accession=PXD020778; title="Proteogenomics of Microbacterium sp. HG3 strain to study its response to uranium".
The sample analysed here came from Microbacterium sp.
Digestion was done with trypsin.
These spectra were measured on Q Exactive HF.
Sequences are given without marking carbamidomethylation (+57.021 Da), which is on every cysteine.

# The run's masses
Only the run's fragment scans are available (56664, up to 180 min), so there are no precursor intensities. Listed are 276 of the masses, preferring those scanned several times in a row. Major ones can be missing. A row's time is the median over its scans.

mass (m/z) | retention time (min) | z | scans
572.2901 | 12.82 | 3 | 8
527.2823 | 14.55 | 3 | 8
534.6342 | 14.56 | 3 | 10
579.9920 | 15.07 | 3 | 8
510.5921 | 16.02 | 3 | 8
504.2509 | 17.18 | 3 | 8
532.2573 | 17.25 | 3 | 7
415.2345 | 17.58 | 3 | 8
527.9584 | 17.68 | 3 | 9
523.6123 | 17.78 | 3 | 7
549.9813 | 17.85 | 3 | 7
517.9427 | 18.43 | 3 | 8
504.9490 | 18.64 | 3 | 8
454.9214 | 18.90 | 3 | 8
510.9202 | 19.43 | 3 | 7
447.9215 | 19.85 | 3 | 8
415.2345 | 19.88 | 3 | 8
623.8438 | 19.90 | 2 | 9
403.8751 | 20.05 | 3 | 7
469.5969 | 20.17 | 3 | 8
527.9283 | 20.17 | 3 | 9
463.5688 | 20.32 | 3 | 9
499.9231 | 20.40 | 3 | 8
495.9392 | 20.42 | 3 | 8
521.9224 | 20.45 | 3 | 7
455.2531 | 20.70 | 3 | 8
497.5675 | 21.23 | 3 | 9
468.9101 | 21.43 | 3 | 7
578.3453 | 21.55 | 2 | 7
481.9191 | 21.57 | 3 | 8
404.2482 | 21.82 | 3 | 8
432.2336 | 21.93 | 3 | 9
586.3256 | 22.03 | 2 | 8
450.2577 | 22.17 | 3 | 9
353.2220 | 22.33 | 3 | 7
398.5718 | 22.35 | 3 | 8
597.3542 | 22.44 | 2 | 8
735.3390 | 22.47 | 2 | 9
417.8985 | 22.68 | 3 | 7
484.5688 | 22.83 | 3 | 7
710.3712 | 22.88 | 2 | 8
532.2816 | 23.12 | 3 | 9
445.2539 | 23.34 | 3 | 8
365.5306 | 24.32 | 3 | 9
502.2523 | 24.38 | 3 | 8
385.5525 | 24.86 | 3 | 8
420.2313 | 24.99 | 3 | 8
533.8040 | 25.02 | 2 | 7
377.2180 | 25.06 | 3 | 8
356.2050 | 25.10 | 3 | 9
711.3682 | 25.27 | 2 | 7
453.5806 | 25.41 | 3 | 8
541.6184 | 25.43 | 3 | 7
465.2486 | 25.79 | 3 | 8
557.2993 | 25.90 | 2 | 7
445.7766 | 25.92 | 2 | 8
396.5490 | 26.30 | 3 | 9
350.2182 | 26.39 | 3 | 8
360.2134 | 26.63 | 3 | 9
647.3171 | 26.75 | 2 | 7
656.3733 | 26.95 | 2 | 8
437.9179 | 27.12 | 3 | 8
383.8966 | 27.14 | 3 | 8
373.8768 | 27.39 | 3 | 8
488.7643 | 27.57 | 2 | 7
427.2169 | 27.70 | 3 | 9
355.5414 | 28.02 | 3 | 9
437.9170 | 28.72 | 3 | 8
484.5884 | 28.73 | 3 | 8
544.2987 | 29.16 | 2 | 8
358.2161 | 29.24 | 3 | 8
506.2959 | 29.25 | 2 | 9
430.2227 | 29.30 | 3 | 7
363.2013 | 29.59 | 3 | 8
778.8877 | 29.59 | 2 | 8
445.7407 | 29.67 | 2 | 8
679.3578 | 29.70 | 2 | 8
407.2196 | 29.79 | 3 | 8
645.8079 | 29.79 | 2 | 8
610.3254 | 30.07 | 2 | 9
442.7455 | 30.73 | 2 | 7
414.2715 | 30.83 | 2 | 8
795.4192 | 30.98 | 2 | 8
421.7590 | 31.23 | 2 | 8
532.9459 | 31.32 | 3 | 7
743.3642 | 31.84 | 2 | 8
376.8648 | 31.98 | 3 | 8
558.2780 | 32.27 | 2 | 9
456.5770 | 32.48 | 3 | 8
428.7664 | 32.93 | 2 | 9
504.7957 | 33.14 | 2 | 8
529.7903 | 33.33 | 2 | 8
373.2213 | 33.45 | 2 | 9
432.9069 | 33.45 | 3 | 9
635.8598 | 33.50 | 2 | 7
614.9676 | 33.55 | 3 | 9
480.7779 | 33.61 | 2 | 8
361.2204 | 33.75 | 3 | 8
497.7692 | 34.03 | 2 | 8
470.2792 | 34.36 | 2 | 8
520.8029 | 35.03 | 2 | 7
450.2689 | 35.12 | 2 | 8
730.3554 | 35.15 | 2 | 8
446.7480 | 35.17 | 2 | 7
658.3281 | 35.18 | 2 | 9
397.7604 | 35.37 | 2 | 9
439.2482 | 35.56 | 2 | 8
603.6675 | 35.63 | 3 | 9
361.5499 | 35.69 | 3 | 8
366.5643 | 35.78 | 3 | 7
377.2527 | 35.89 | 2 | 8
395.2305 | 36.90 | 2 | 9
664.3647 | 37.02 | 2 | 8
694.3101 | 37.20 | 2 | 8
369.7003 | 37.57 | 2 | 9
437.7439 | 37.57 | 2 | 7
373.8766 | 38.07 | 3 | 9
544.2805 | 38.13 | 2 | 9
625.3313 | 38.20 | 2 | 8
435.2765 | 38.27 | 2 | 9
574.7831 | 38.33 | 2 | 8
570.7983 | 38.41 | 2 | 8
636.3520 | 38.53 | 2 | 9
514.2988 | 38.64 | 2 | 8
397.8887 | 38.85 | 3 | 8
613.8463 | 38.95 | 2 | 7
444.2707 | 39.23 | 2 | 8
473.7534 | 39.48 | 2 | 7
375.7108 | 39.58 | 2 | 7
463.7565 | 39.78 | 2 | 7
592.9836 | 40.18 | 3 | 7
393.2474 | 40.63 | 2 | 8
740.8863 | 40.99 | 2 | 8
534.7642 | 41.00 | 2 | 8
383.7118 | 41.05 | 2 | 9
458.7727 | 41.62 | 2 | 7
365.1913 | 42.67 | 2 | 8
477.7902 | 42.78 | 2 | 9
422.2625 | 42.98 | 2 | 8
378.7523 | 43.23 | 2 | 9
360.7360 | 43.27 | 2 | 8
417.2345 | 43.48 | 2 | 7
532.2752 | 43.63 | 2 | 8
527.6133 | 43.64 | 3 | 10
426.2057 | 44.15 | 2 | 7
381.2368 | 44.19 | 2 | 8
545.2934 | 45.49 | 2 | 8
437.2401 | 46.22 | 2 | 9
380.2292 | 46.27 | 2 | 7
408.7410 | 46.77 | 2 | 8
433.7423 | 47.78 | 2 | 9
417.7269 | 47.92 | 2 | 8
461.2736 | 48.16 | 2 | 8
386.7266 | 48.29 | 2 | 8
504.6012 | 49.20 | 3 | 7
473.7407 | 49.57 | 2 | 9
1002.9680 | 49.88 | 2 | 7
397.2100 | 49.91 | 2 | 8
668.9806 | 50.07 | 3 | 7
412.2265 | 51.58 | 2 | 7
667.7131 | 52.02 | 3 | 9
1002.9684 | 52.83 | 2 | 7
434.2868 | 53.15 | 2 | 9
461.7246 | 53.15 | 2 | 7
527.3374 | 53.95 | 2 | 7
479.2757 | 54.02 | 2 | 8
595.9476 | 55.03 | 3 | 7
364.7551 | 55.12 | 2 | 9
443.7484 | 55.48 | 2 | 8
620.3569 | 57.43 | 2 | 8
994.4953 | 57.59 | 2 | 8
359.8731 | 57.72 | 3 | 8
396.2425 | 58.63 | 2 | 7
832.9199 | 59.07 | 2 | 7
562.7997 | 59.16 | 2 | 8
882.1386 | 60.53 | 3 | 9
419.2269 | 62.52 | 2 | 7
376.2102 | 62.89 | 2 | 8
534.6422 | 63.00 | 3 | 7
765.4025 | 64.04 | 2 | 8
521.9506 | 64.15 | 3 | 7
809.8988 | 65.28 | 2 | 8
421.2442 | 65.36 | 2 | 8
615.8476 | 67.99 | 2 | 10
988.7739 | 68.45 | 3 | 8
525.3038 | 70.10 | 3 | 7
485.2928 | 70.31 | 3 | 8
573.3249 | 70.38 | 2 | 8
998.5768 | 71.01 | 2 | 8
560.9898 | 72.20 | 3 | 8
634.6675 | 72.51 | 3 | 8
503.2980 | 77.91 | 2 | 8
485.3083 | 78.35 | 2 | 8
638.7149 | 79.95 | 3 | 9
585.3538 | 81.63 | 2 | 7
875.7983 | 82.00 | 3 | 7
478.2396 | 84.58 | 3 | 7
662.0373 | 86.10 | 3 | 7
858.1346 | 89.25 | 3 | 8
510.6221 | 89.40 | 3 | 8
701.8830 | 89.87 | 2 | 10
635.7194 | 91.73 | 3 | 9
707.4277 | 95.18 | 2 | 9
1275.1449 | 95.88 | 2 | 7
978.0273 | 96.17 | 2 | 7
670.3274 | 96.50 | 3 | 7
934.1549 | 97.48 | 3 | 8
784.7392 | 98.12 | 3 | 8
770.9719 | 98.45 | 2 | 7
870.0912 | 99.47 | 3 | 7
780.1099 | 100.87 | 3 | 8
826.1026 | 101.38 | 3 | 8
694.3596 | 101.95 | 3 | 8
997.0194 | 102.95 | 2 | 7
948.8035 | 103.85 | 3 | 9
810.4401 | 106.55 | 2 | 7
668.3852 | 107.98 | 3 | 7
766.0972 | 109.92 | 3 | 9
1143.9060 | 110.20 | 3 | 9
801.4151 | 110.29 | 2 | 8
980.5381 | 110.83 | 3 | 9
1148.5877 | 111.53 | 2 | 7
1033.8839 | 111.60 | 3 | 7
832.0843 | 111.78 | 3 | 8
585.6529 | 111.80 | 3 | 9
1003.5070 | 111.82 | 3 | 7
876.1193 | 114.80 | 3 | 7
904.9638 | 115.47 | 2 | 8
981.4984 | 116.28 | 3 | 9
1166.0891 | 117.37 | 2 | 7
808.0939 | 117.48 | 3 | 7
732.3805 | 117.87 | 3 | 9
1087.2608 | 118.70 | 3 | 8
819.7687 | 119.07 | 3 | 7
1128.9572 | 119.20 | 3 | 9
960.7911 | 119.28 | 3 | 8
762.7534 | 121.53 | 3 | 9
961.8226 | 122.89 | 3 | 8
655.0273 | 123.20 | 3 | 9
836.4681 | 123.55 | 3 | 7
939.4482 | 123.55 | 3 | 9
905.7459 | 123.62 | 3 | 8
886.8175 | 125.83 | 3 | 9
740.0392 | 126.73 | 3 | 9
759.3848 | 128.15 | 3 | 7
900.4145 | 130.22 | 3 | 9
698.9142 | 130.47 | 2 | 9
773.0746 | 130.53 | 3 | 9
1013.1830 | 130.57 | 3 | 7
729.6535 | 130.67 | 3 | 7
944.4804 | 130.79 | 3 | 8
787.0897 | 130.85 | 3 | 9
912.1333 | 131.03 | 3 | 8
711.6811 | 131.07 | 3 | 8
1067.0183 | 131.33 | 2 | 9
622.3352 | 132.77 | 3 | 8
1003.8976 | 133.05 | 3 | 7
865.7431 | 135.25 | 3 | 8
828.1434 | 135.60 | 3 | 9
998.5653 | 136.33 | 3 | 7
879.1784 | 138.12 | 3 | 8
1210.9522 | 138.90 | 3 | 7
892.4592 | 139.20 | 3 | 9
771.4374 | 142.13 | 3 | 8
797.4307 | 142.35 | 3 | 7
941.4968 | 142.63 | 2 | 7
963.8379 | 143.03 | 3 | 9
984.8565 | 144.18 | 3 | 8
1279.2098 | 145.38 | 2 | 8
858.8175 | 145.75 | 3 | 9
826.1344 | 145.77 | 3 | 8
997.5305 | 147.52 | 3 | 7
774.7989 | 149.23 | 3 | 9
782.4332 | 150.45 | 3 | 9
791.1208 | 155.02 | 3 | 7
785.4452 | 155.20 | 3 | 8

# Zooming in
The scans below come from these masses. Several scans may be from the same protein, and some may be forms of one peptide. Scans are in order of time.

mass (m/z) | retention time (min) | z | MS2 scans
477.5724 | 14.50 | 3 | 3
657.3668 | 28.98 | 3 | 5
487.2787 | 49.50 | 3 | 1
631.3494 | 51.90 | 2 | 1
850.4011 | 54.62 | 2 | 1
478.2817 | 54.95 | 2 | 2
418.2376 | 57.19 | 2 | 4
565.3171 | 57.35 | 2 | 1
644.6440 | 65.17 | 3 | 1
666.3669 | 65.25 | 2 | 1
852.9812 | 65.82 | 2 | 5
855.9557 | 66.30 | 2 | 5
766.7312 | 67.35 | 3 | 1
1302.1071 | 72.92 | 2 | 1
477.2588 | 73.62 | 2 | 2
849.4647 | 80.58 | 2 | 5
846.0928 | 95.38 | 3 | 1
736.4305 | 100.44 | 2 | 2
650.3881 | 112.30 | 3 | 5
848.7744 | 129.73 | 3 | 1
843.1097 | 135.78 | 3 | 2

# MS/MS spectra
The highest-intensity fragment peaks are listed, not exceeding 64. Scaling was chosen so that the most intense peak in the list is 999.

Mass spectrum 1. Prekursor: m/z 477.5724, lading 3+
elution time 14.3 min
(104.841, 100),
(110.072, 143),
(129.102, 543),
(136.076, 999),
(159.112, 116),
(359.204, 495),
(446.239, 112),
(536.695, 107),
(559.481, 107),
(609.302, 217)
What each peak is: {"y3 +PSR": 359.204, "y4 +S": 446.239, "y5 +Y": 609.302, "immonium H": 110.072, "immonium Y": 136.076}
Suggested sequence: IAHGVDTGAYSPSR - low, 60%; alternatively another sequence or form - low, 40%
Source protein: ATP-dependent helicase (NMQ05_11645, A0ACD4B2I9, Microbacterium maritypicum), if the peptide is right

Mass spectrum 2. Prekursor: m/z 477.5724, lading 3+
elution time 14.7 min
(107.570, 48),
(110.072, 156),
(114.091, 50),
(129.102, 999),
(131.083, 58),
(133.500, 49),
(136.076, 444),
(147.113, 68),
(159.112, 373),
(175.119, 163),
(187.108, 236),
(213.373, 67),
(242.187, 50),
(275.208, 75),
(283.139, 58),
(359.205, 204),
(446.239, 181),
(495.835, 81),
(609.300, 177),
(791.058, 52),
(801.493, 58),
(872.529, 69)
What each peak is: {"y1 +R": 175.119, "y3 +PS": 359.205, "y4 +S": 446.239, "y5 +Y": 609.300, "immonium H": 110.072, "immonium Y": 136.076}
Suggested sequence: IAHGVDTGAYSPSR - fairly high, 90%
Source protein: ATP-dependent helicase (NMQ05_11645, A0ACD4B2I9, Microbacterium maritypicum)

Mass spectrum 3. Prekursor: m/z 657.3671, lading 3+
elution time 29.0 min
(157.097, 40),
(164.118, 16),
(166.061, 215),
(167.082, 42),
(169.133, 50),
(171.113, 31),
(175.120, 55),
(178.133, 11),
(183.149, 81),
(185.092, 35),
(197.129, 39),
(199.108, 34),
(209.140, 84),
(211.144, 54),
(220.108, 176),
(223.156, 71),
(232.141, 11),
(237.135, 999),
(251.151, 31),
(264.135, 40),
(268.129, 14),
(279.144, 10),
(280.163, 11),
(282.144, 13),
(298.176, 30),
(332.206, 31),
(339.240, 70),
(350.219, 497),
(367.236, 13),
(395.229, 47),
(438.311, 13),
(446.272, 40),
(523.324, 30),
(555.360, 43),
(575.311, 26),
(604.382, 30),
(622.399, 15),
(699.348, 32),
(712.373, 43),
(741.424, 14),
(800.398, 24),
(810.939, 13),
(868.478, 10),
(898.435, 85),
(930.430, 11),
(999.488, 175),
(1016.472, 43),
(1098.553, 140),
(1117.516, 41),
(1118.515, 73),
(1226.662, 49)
What each peak is: {"y1 +R": 175.120, "y4 +ATV": 446.272, "y5 +E": 575.311, "y6 +H": 712.373, "y8 +GE": 898.435, "y9 +T": 999.488, "y10 +V": 1098.553, "y15(2+)": 810.939, "b2 +VH": 237.135, "b3 +I": 350.219, "b3-H2O": 332.206, "a2": 209.140, "int. PS-CO": 157.097, "int. PS-H2O": 167.082, "int. IP-CO": 183.149, "int. PS": 185.092, "int. IP": 211.144, "int. HI-CO": 223.156, "int. HI": 251.151, "int. PSP-H2O": 264.135, "int. IPS-H2O": 280.163, "int. PSP": 282.144, "int. IPS": 298.176, "int. PIK": 339.240, "int. IPSP": 395.229, "int. PIKV": 438.311, "int. PSPIK": 523.324}
Suggested sequence: VHIPSPIKVTGEHEATVR - high, 99%

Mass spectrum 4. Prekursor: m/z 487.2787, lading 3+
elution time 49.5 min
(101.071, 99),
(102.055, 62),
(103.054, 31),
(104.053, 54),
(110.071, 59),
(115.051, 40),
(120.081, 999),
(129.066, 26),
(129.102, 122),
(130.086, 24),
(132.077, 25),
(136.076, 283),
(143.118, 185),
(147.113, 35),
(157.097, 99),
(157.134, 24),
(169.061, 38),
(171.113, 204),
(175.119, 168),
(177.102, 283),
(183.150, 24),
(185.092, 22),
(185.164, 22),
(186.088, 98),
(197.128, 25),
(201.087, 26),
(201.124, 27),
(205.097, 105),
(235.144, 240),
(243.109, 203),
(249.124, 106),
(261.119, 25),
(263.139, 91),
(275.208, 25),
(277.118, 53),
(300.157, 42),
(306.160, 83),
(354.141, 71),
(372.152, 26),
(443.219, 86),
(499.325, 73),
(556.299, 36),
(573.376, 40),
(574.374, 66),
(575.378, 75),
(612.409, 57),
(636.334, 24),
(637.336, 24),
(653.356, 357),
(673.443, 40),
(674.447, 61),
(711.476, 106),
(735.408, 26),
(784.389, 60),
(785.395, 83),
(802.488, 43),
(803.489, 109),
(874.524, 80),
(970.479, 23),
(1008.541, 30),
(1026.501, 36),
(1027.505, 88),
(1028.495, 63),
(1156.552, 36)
What each peak is: {"y1 +K": 147.113, "y2 +K": 275.208, "y6": 735.408, "y9 +SSV": 1008.541, "b2 +LG": 171.113, "y1-H2O": 129.102, "y1-NH3": 130.086, "a2": 143.118, "immonium E": 102.055, "immonium M": 104.053}
Suggested sequence: LGIAPSSVTEMVKK - medium, 75%; alternatively LGLAPSSVTEMVKK - very low, 15%
I/L variants: identical fragment masses.
Source protein: Metal-dependent transcriptional regulator (NMQ05_16485, A0ACD4B5F3, Microbacterium maritypicum)

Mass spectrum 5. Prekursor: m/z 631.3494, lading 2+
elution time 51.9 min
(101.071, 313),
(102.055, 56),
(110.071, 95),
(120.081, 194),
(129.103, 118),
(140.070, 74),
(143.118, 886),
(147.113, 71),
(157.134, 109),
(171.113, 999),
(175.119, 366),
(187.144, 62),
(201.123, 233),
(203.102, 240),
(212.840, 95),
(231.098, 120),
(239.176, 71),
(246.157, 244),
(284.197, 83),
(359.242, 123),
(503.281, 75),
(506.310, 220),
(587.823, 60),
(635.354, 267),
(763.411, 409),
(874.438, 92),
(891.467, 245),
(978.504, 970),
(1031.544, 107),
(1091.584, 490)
What each peak is: {"y1 +R": 175.119, "y2 +A": 246.157, "y3 +L": 359.242, "y4 +F": 506.310, "y5 +E": 635.354, "y6 +Q": 763.411, "y7 +Q": 891.467, "y8 +S": 978.504, "y9 +L": 1091.584, "b2 +AV": 171.113, "b3 +L": 284.197, "y7-NH3": 874.438, "a2": 143.118, "int. LS": 201.123, "immonium Q": 101.071, "immonium E": 102.055, "immonium F": 120.081}
Suggested sequence: AVLSQQEFLAR - high, 99%

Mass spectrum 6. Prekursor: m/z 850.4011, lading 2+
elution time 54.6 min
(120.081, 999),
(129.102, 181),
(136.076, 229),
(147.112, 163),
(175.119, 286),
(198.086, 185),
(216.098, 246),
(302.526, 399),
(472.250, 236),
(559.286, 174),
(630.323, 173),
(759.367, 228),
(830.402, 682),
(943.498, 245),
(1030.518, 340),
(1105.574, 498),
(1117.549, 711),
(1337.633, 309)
What each peak is: {"y1 +R": 175.119, "y4 +PAE": 472.250, "y5 +S": 559.286, "y6 +A": 630.323, "y7 +E": 759.367, "y8 +A": 830.402, "y9 +L": 943.498, "y10 +S": 1030.518, "y11 +S": 1117.549, "y13 +GY": 1337.633, "b2 +NT": 216.098, "b2-H2O": 198.086, "immonium F": 120.081, "immonium Y": 136.076}
Suggested sequence: NTFGYSSLAEASPAER - high, 99%

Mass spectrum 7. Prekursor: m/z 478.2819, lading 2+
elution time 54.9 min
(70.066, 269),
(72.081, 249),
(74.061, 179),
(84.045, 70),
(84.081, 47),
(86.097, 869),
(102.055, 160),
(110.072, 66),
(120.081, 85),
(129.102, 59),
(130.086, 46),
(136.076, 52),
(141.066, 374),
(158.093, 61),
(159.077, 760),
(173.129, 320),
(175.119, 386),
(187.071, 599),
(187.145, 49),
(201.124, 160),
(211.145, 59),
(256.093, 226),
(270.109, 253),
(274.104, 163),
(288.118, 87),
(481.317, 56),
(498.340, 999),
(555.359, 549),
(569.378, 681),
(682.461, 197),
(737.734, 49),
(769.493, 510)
What each peak is: {"y1 +R": 175.119, "y4 +PLL": 498.340, "y5 +A": 569.378, "y6 +L": 682.461, "y7 +S": 769.493, "b2 +GE": 187.071, "b3 +S": 274.104, "y1-NH3": 158.093, "y4-NH3": 481.317, "b3-H2O": 256.093, "a2": 159.077, "int. SL-CO": 173.129, "int. SL": 201.124, "int. PL": 211.145, "immonium P": 70.066, "immonium E-H2O": 84.045, "immonium L/I": 86.097, "immonium E": 102.055}
Suggested sequence: GESLAPLLR - high, 99%
Source protein: Alpha-1,4-glucan:maltose-1-phosphate maltosyltransferase (glgE, A0A4Y4B2D8, Microbacterium maritypicum)

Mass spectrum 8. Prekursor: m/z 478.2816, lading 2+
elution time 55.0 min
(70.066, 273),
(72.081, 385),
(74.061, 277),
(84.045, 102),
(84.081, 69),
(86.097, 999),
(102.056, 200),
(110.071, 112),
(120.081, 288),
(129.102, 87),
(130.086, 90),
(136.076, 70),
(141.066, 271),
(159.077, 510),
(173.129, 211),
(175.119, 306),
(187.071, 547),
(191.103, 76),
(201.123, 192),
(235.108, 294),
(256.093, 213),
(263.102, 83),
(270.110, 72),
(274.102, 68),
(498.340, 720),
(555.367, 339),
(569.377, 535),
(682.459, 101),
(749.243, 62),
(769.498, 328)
Same precursor as scan 7 and at about the same time. The peaks in common include scan 7's b2, b3, y1, y4, y5, y6 and y7.
What each peak is: {"y1 +R": 175.119, "y4 +PLL": 498.340, "y5 +A": 569.377, "y6 +L": 682.459, "y7 +S": 769.498, "b2 +GE": 187.071, "b3 +S": 274.102, "b3-H2O": 256.093, "a2": 159.077, "int. SL-CO": 173.129, "int. SL": 201.123, "immonium P": 70.066, "immonium E-H2O": 84.045, "immonium L/I": 86.097, "immonium E": 102.056}
Suggested sequence: GESLAPLLR - high, 99%
Source protein: Alpha-1,4-glucan:maltose-1-phosphate maltosyltransferase (glgE, A0A4Y4B2D8, Microbacterium maritypicum)

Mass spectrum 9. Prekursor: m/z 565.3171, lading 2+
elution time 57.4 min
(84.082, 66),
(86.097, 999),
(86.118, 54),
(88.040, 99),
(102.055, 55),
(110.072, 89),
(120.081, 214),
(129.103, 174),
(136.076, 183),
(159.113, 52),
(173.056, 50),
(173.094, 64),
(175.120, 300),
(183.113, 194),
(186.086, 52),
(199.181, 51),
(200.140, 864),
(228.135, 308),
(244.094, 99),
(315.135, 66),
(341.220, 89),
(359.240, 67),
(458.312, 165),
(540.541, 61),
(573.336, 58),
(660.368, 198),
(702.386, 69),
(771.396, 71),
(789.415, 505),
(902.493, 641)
What each peak is: {"y1 +R": 175.120, "y4 +AVL": 458.312, "y5 +D": 573.336, "y6 +S": 660.368, "y7 +E": 789.415, "y8 +L": 902.493, "b2 +NL": 228.135, "b3 +L": 341.220, "y7-H2O": 771.396, "a2": 200.140, "immonium L/I": 86.097, "immonium D": 88.040, "immonium E": 102.055}
Suggested sequence: NLLESDAVLR - high, 99%

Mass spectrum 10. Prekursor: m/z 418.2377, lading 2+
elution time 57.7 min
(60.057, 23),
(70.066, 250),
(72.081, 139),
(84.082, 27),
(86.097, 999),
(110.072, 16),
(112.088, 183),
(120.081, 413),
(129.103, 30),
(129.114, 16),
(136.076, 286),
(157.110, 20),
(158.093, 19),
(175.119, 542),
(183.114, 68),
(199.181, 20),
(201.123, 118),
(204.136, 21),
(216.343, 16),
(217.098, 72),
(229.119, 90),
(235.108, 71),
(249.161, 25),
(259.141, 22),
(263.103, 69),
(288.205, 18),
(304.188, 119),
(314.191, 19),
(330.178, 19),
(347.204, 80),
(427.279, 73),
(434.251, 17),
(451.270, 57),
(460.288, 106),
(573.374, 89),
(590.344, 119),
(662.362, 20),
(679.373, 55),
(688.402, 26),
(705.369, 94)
What each peak is: {"y1 +R": 175.119, "y3 +AT": 347.204, "y4 +L": 460.288, "y5 +L": 573.374, "y6 +D": 688.402, "b2 +FD": 263.103, "y1-H2O": 157.110, "y1-NH3": 158.093, "y2-NH3": 259.141, "y3-NH3": 330.178, "a2": 235.108, "int. DL-CO": 201.123, "int. DL": 229.119, "immonium L/I": 86.097, "immonium R-NH3": 112.088, "immonium F": 120.081, "immonium R": 129.114}
Suggested sequence: FDLLATR - high, 99%
Source protein: tRNA pseudouridine synthase B (truB, A0AAD3X4A1, Microbacterium maritypicum)

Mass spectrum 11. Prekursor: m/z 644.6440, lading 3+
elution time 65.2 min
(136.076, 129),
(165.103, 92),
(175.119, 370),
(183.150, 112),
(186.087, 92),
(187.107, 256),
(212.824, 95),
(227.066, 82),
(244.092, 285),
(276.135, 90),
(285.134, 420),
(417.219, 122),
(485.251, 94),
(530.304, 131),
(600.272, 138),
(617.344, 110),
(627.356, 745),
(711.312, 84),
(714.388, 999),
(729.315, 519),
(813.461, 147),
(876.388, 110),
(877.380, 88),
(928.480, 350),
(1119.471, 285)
What each peak is: {"y1 +R": 175.119, "y3 +QN": 417.219, "y4 +L": 530.304, "y5 +P": 627.356, "y6 +S": 714.388, "y7 +V": 813.461, "y8 +D": 928.480, "b2 +HF": 285.134, "b4 +TV": 485.251, "b5 +D": 600.272, "b6 +E": 729.315, "b7 +F": 876.388, "b9 +QD": 1119.471, "b6-H2O": 711.312, "int. VS": 187.107, "int. QD": 244.092, "int. FQ": 276.135}
Suggested sequence: HFTVDEFQDVSPLQNR - high, 99%
Source protein: ATP-dependent helicase (NMQ05_11645, A0ACD4B2I9, Microbacterium maritypicum)

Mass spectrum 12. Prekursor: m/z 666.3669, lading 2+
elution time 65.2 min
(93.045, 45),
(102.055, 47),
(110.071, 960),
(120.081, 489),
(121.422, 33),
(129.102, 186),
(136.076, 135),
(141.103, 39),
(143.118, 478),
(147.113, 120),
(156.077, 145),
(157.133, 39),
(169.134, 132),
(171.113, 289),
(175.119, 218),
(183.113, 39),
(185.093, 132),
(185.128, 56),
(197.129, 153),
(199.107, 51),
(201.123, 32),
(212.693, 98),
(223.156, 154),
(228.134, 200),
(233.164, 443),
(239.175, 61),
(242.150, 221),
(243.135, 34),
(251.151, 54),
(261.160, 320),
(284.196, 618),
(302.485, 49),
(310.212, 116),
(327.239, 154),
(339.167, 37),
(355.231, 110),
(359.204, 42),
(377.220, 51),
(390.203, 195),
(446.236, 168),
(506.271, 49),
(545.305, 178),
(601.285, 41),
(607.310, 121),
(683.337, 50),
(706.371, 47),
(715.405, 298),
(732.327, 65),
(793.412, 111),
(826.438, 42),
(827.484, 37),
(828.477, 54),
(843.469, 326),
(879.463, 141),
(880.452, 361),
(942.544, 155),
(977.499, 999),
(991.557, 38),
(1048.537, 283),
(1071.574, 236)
What each peak is: {"y1 +K": 147.113, "y3 +MV": 377.220, "y4 +E": 506.271, "y5 +T": 607.310, "y6 +V": 706.371, "y7 +S": 793.412, "y8 +S": 880.452, "y9 +P": 977.499, "y10 +A": 1048.537, "b2 +LG": 171.113, "b3 +I": 284.196, "b4 +A": 355.231, "y1-H2O": 129.102, "a2": 143.118, "a4": 327.239, "int. GIA": 242.150, "int. PSSVTE": 601.285, "immonium E": 102.055}
Suggested sequence: LGIAPSSVTEMVK - fairly high, 85%; alternatively LGLAPSSVTEMVK - very low, 15%
I/L variants: identical fragment masses.
Source protein: Metal-dependent transcriptional regulator (NMQ05_16485, A0ACD4B5F3, Microbacterium maritypicum)

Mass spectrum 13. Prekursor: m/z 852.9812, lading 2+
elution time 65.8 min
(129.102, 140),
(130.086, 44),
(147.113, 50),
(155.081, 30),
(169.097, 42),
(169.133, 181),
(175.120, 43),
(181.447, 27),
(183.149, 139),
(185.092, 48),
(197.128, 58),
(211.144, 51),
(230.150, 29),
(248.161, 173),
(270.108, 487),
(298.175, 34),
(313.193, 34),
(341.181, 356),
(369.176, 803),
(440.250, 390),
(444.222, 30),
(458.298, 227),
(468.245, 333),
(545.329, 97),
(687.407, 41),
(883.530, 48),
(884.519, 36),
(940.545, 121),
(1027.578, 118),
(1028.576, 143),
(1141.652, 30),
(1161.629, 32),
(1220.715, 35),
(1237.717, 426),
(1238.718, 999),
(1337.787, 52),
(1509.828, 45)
What each peak is: {"y1 +K": 147.113, "y2 +T": 248.161, "y4 +PL": 458.298, "y5 +S": 545.329, "y7 +AA": 687.407, "y9 +PV": 883.530, "y10 +G": 940.545, "y11 +S": 1027.578, "y13 +PL": 1237.717, "b2 +VP": 197.128, "b4 +GD": 369.176, "b5 +V": 468.245, "y1-H2O": 129.102, "y1-NH3": 130.086, "y2-H2O": 230.150, "a2": 169.133, "a4": 341.181, "a5": 440.250, "int. PG": 155.081, "int. PL-CO": 183.149, "int. SP": 185.092, "int. PL": 211.144, "int. PGD": 270.108, "int. PLS": 298.175, "y11 iso1": 1028.576}
Suggested sequence: VPGDVPLSGPVAASPLTK - high, 99%

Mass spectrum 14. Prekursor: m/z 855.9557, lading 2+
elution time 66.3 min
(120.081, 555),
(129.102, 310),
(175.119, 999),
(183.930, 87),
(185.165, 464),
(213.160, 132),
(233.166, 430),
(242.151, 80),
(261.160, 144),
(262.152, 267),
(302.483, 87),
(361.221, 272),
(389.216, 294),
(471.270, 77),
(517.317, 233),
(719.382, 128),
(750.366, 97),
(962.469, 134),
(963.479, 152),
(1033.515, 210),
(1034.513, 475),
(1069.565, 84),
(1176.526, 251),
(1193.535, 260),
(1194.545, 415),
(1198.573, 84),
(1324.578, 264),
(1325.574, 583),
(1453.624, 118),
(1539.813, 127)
What each peak is: -
Suggested sequence: no peptide assigned

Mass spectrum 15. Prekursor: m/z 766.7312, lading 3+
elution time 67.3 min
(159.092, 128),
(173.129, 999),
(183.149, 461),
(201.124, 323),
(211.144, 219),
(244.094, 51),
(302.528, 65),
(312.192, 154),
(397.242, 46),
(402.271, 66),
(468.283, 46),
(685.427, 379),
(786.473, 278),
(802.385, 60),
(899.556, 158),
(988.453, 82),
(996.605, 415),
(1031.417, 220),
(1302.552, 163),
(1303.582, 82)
What each peak is: {"y4": 402.271, "y7 +PSV": 685.427, "y8 +T": 786.473, "y9 +I": 899.556, "y10 +P": 996.605, "b2 +TV": 201.124, "b7": 802.385, "b8 +W": 988.453, "a2": 173.129, "int. PI-CO": 183.149, "int. PI": 211.144, "int. QD": 244.094, "int. PIT": 312.192, "int. PSVL": 397.242, "int. PSVLA": 468.283, "immonium W": 159.092}
Suggested sequence: TVYAHTEWQDAPITPSVLAAK - fairly high, 90%
Source protein: Metal-dependent transcriptional regulator (NMQ05_16485, A0ACD4B5F3, Microbacterium maritypicum)

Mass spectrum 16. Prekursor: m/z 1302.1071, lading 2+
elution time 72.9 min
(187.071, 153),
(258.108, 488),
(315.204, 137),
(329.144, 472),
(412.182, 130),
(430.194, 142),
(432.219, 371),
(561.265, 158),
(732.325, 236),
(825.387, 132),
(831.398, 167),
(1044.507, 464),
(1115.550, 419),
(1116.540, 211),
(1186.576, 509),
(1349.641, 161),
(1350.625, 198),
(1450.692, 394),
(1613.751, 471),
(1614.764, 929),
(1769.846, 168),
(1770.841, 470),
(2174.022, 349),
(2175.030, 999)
What each peak is: {"y3 +QER": 432.219, "y6 +NAD": 732.325, "y7 +V": 831.398, "y10 +GGV": 1044.507, "y11 +A": 1115.550, "y12 +A": 1186.576, "y13 +Y": 1349.641, "y14 +T": 1450.692, "y15 +Y": 1613.751, "y17 +GV": 1769.846, "y21": 2174.022, "b2 +DA": 187.071, "b3 +A": 258.108, "b4 +A": 329.144, "b5 +T": 430.194, "b5-H2O": 412.182, "int. PGSYGV": 561.265}
Suggested sequence: DAAATPGSYGVYTYAAGGVVNADQER - high, 99%

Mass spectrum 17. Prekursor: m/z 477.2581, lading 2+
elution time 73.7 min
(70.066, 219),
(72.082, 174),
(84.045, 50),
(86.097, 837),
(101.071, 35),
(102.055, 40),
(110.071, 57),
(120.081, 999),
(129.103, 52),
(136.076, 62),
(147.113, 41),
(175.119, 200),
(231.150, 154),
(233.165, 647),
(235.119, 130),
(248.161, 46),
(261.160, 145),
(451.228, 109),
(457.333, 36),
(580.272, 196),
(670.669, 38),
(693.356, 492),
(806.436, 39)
What each peak is: {"y1 +R": 175.119, "y3 +FE": 451.228, "y4 +E": 580.272, "y5 +L": 693.356, "y6 +L": 806.436, "b2 +FL": 261.160, "a2": 233.165, "immonium E-H2O": 84.045, "immonium L/I": 86.097, "immonium E": 102.055, "immonium F": 120.081}
Suggested sequence: FLLEFER - high, 99%
Source protein: ATP-dependent helicase (NMQ05_11645, A0ACD4B2I9, Microbacterium maritypicum)

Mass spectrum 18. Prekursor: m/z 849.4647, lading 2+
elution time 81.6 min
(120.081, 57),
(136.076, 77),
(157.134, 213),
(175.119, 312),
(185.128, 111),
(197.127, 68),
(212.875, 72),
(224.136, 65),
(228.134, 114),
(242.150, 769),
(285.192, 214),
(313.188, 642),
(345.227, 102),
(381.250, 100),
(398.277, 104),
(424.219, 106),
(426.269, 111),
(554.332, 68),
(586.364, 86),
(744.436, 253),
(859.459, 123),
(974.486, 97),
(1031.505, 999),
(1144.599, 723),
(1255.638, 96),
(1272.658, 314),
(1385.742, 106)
What each peak is: {"y1 +R": 175.119, "y3 +GI": 345.227, "y6 +AGL": 586.364, "y8 +SA": 744.436, "y9 +D": 859.459, "y10 +D": 974.486, "y11 +G": 1031.505, "y12 +L": 1144.599, "y13 +Q": 1272.658, "y14 +L": 1385.742, "b2 +AL": 185.128, "b3 +G": 242.150, "b4 +A": 313.188, "b5 +L": 426.269, "b6 +Q": 554.332, "y13-NH3": 1255.638, "b3-H2O": 224.136, "a2": 157.134, "a4": 285.192, "a5": 398.277, "int. GLG": 228.134}
Suggested sequence: ALGALQLGDDSAAGLGIR - high, 99%
Source protein: Iron chelate uptake ABC transporter family permease subunit (PWF71_01900, A0AAJ6ARF1, Microbacterium maritypicum)

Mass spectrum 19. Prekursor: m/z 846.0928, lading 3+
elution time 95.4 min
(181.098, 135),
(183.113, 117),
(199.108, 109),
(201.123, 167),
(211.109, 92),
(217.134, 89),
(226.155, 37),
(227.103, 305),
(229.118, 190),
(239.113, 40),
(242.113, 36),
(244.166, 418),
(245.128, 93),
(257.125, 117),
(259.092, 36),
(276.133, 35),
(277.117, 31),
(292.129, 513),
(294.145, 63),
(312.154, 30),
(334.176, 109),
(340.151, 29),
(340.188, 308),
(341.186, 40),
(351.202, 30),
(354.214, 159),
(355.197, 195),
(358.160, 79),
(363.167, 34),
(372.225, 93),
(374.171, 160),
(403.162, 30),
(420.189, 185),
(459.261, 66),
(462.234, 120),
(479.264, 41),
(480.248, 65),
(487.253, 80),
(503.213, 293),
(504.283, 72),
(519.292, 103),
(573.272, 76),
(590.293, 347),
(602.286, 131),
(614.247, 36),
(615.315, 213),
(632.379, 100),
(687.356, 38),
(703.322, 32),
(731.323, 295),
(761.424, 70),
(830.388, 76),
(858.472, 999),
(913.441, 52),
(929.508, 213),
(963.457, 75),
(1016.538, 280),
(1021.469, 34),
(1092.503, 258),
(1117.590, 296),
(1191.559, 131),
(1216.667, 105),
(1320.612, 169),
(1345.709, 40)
What each peak is: {"y2 +PK": 244.166, "y3 +Q": 372.225, "y4 +F": 519.292, "y5 +L": 632.379, "y6 +E": 761.424, "y7 +P": 858.472, "y8 +A": 929.508, "y9 +S": 1016.538, "y10 +T": 1117.590, "y11 +V": 1216.667, "y12 +E": 1345.709, "b3 +AVY": 334.176, "b4 +Q": 462.234, "b5 +Q": 590.293, "b6 +P": 687.356, "b8 +FE": 963.457, "b9 +E": 1092.503, "b10 +V": 1191.559, "b11 +E": 1320.612, "y2-H2O": 226.155, "y3-H2O": 354.214, "y3-NH3": 355.197, "b5-NH3": 573.272, "int. VT-H2O": 183.113, "int. PE-CO": 199.108, "int. VT": 201.123, "int. EV-H2O": 211.109, "int. PF-CO": 217.134, "int. PE": 227.103, "int. EV": 229.118, "int. PF": 245.128, "int. QQ": 257.125, "int. EE": 259.092, "int. FQ": 276.133, "int. FE": 277.117, "int. YQ": 292.129, "int. EEV-H2O": 340.151, "int. PEL": 340.188, "int. EEV": 358.160, "int. PFE": 374.171, "int. YQQ": 420.189, "int. PELF": 487.253, "int. PFEE": 503.213, "int. PFEEV": 602.286, "int. PELFQ": 615.315, "int. PFEEVE": 731.323}
Suggested sequence: AVYQQPFEEVEVTSAPELFQPK - high, 99%

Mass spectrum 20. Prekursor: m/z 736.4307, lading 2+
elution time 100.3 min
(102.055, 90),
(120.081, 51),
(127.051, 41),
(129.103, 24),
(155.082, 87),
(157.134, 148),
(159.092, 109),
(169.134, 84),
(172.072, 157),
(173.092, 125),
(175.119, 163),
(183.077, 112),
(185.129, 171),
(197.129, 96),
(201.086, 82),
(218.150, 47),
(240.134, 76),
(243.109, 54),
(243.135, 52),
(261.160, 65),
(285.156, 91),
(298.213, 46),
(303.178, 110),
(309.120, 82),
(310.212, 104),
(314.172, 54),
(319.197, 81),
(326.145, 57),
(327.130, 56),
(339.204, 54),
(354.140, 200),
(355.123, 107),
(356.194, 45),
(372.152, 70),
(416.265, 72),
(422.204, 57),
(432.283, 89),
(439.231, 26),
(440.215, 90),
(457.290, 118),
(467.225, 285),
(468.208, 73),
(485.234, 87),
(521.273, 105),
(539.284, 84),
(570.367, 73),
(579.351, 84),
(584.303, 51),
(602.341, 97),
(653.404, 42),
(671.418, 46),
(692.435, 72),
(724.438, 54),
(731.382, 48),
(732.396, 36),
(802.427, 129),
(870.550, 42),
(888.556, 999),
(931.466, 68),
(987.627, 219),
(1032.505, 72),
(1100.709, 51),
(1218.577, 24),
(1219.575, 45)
What each peak is: {"y2 +AK": 218.150, "y3 +T": 319.197, "y4 +L": 432.283, "y5 +F": 579.351, "y6 +L": 692.435, "y8 +PV": 888.556, "y9 +V": 987.627, "y10 +L": 1100.709, "b2 +EA": 201.086, "b4 +GN": 372.152, "b5 +L": 485.234, "b6 +V": 584.303, "y1-H2O": 129.103, "y8-H2O": 870.550, "b2-H2O": 183.077, "b4-H2O": 354.140, "b4-NH3": 355.123, "b5-H2O": 467.225, "b5-NH3": 468.208, "a1": 102.055, "a2": 173.092, "int. VP-CO": 169.134, "int. GN": 172.072, "int. VP": 197.129, "int. AGN": 243.109, "int. LF": 261.160, "int. GNL": 285.156, "int. LVP": 310.212, "int. AGNL": 356.194, "int. PVLFL": 570.367, "int. PVLFLT": 671.418, "immonium F": 120.081}
Suggested sequence: EAGNLVPVLFLTAK - high, 99%

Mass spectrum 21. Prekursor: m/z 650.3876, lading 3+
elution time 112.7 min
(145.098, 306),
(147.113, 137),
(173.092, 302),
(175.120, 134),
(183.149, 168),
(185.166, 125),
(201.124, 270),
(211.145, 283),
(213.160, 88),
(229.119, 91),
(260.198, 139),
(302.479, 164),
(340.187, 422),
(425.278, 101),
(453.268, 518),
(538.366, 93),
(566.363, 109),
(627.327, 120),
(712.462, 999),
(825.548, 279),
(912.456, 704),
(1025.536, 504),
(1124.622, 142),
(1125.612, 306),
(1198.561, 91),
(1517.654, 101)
What each peak is: {"y1 +K": 147.113, "y2 +I": 260.198, "y6": 712.462, "y7 +I": 825.548, "b2 +TA": 173.092, "b6": 627.327, "b9 +LGD": 912.456, "b10 +I": 1025.536, "b11 +V": 1124.622, "a2": 145.098, "int. IP-CO": 183.149, "int. IV-CO": 185.166, "int. DI-CO": 201.124, "int. IP": 211.145, "int. IV": 213.160, "int. DI": 229.119, "int. PLE": 340.187}
Suggested sequence: TAVFHALGDIVIPLELIK - fairly high, 90%

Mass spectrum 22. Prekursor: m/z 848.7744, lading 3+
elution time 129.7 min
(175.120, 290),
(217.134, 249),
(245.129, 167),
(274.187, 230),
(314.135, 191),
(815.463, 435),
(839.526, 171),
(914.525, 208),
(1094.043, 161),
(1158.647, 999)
What each peak is: {"y1 +R": 175.120, "y2 +V": 274.187, "y7": 815.463, "y8 +V": 914.525, "y10 +PF": 1158.647, "int. PF-CO": 217.134, "int. PF": 245.129, "int. PSE": 314.135}
Suggested sequence: AM[+15.9949]LAEAAGLDPSELPFVGELIEVR picked at isotope +1 - low, 60%; alternatively another sequence or form - low, 40%

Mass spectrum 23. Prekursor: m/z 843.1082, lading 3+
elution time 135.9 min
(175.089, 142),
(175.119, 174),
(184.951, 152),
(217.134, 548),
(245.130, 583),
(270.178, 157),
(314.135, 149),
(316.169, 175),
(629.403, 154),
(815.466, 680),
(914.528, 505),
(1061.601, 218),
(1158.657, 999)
What each peak is: {"y1 +R": 175.119, "y5": 629.403, "y7 +GE": 815.466, "y8 +V": 914.528, "y9 +F": 1061.601, "y10 +P": 1158.657, "b3 +AML": 316.169, "a2": 175.089, "int. PF-CO": 217.134, "int. PF": 245.130, "int. PSE": 314.135}
Suggested sequence: AMLAEAAGLDPSELPFVGELIEVR - fairly high, 90%

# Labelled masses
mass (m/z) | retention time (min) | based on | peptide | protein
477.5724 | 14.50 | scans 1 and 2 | IAHGVDTGAYSPSR | ATP-dependent helicase (A0ACD4B2I9)
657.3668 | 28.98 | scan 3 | VHIPSPIKVTGEHEATVR | -
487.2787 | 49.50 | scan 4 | LGIAPSSVTEMVKK (I or L uncertain) | Metal-dependent transcriptional regulator (A0ACD4B5F3)
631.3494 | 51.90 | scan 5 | AVLSQQEFLAR | -
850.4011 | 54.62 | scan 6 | NTFGYSSLAEASPAER | -
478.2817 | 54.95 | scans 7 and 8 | GESLAPLLR | glgE
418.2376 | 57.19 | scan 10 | FDLLATR | truB
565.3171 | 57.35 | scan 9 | NLLESDAVLR | -
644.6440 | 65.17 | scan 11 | HFTVDEFQDVSPLQNR | ATP-dependent helicase (A0ACD4B2I9)
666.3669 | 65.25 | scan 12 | LGIAPSSVTEMVK | Metal-dependent transcriptional regulator (A0ACD4B5F3)
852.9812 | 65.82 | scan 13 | VPGDVPLSGPVAASPLTK | -
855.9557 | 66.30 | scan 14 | unassigned | -
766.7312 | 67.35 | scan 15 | TVYAHTEWQDAPITPSVLAAK | Metal-dependent transcriptional regulator (A0ACD4B5F3)
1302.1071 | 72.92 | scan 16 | DAAATPGSYGVYTYAAGGVVNADQER | -
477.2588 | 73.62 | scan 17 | FLLEFER | ATP-dependent helicase (A0ACD4B2I9)
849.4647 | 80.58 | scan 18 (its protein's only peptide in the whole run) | ALGALQLGDDSAAGLGIR | Iron chelate uptake ABC transporter family permease subunit (A0AAJ6ARF1) (rests on one peptide)
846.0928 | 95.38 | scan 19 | AVYQQPFEEVEVTSAPELFQPK | -
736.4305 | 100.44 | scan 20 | EAGNLVPVLFLTAK | -
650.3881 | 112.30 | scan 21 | TAVFHALGDIVIPLELIK | -
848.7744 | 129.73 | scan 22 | AM[+15.9949]LAEAAGLDPSELPFVGELIEVR picked at isotope +1 (uncertain) | -
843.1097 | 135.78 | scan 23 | AMLAEAAGLDPSELPFVGELIEVR | -

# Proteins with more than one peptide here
- Scans 2, 11 and 17: 3 peptides of ATP-dependent helicase (NMQ05_11645, A0ACD4B2I9, Microbacterium maritypicum). These scans cover residues 40-53, 212-227 and 259-265 of its 573 residues. Scan 1 may belong here too.
- Scans 4, 12 and 15: 3 peptides of Metal-dependent transcriptional regulator (NMQ05_16485, A0ACD4B5F3, Microbacterium maritypicum). These scans cover residues 12-46 of its 210 residues.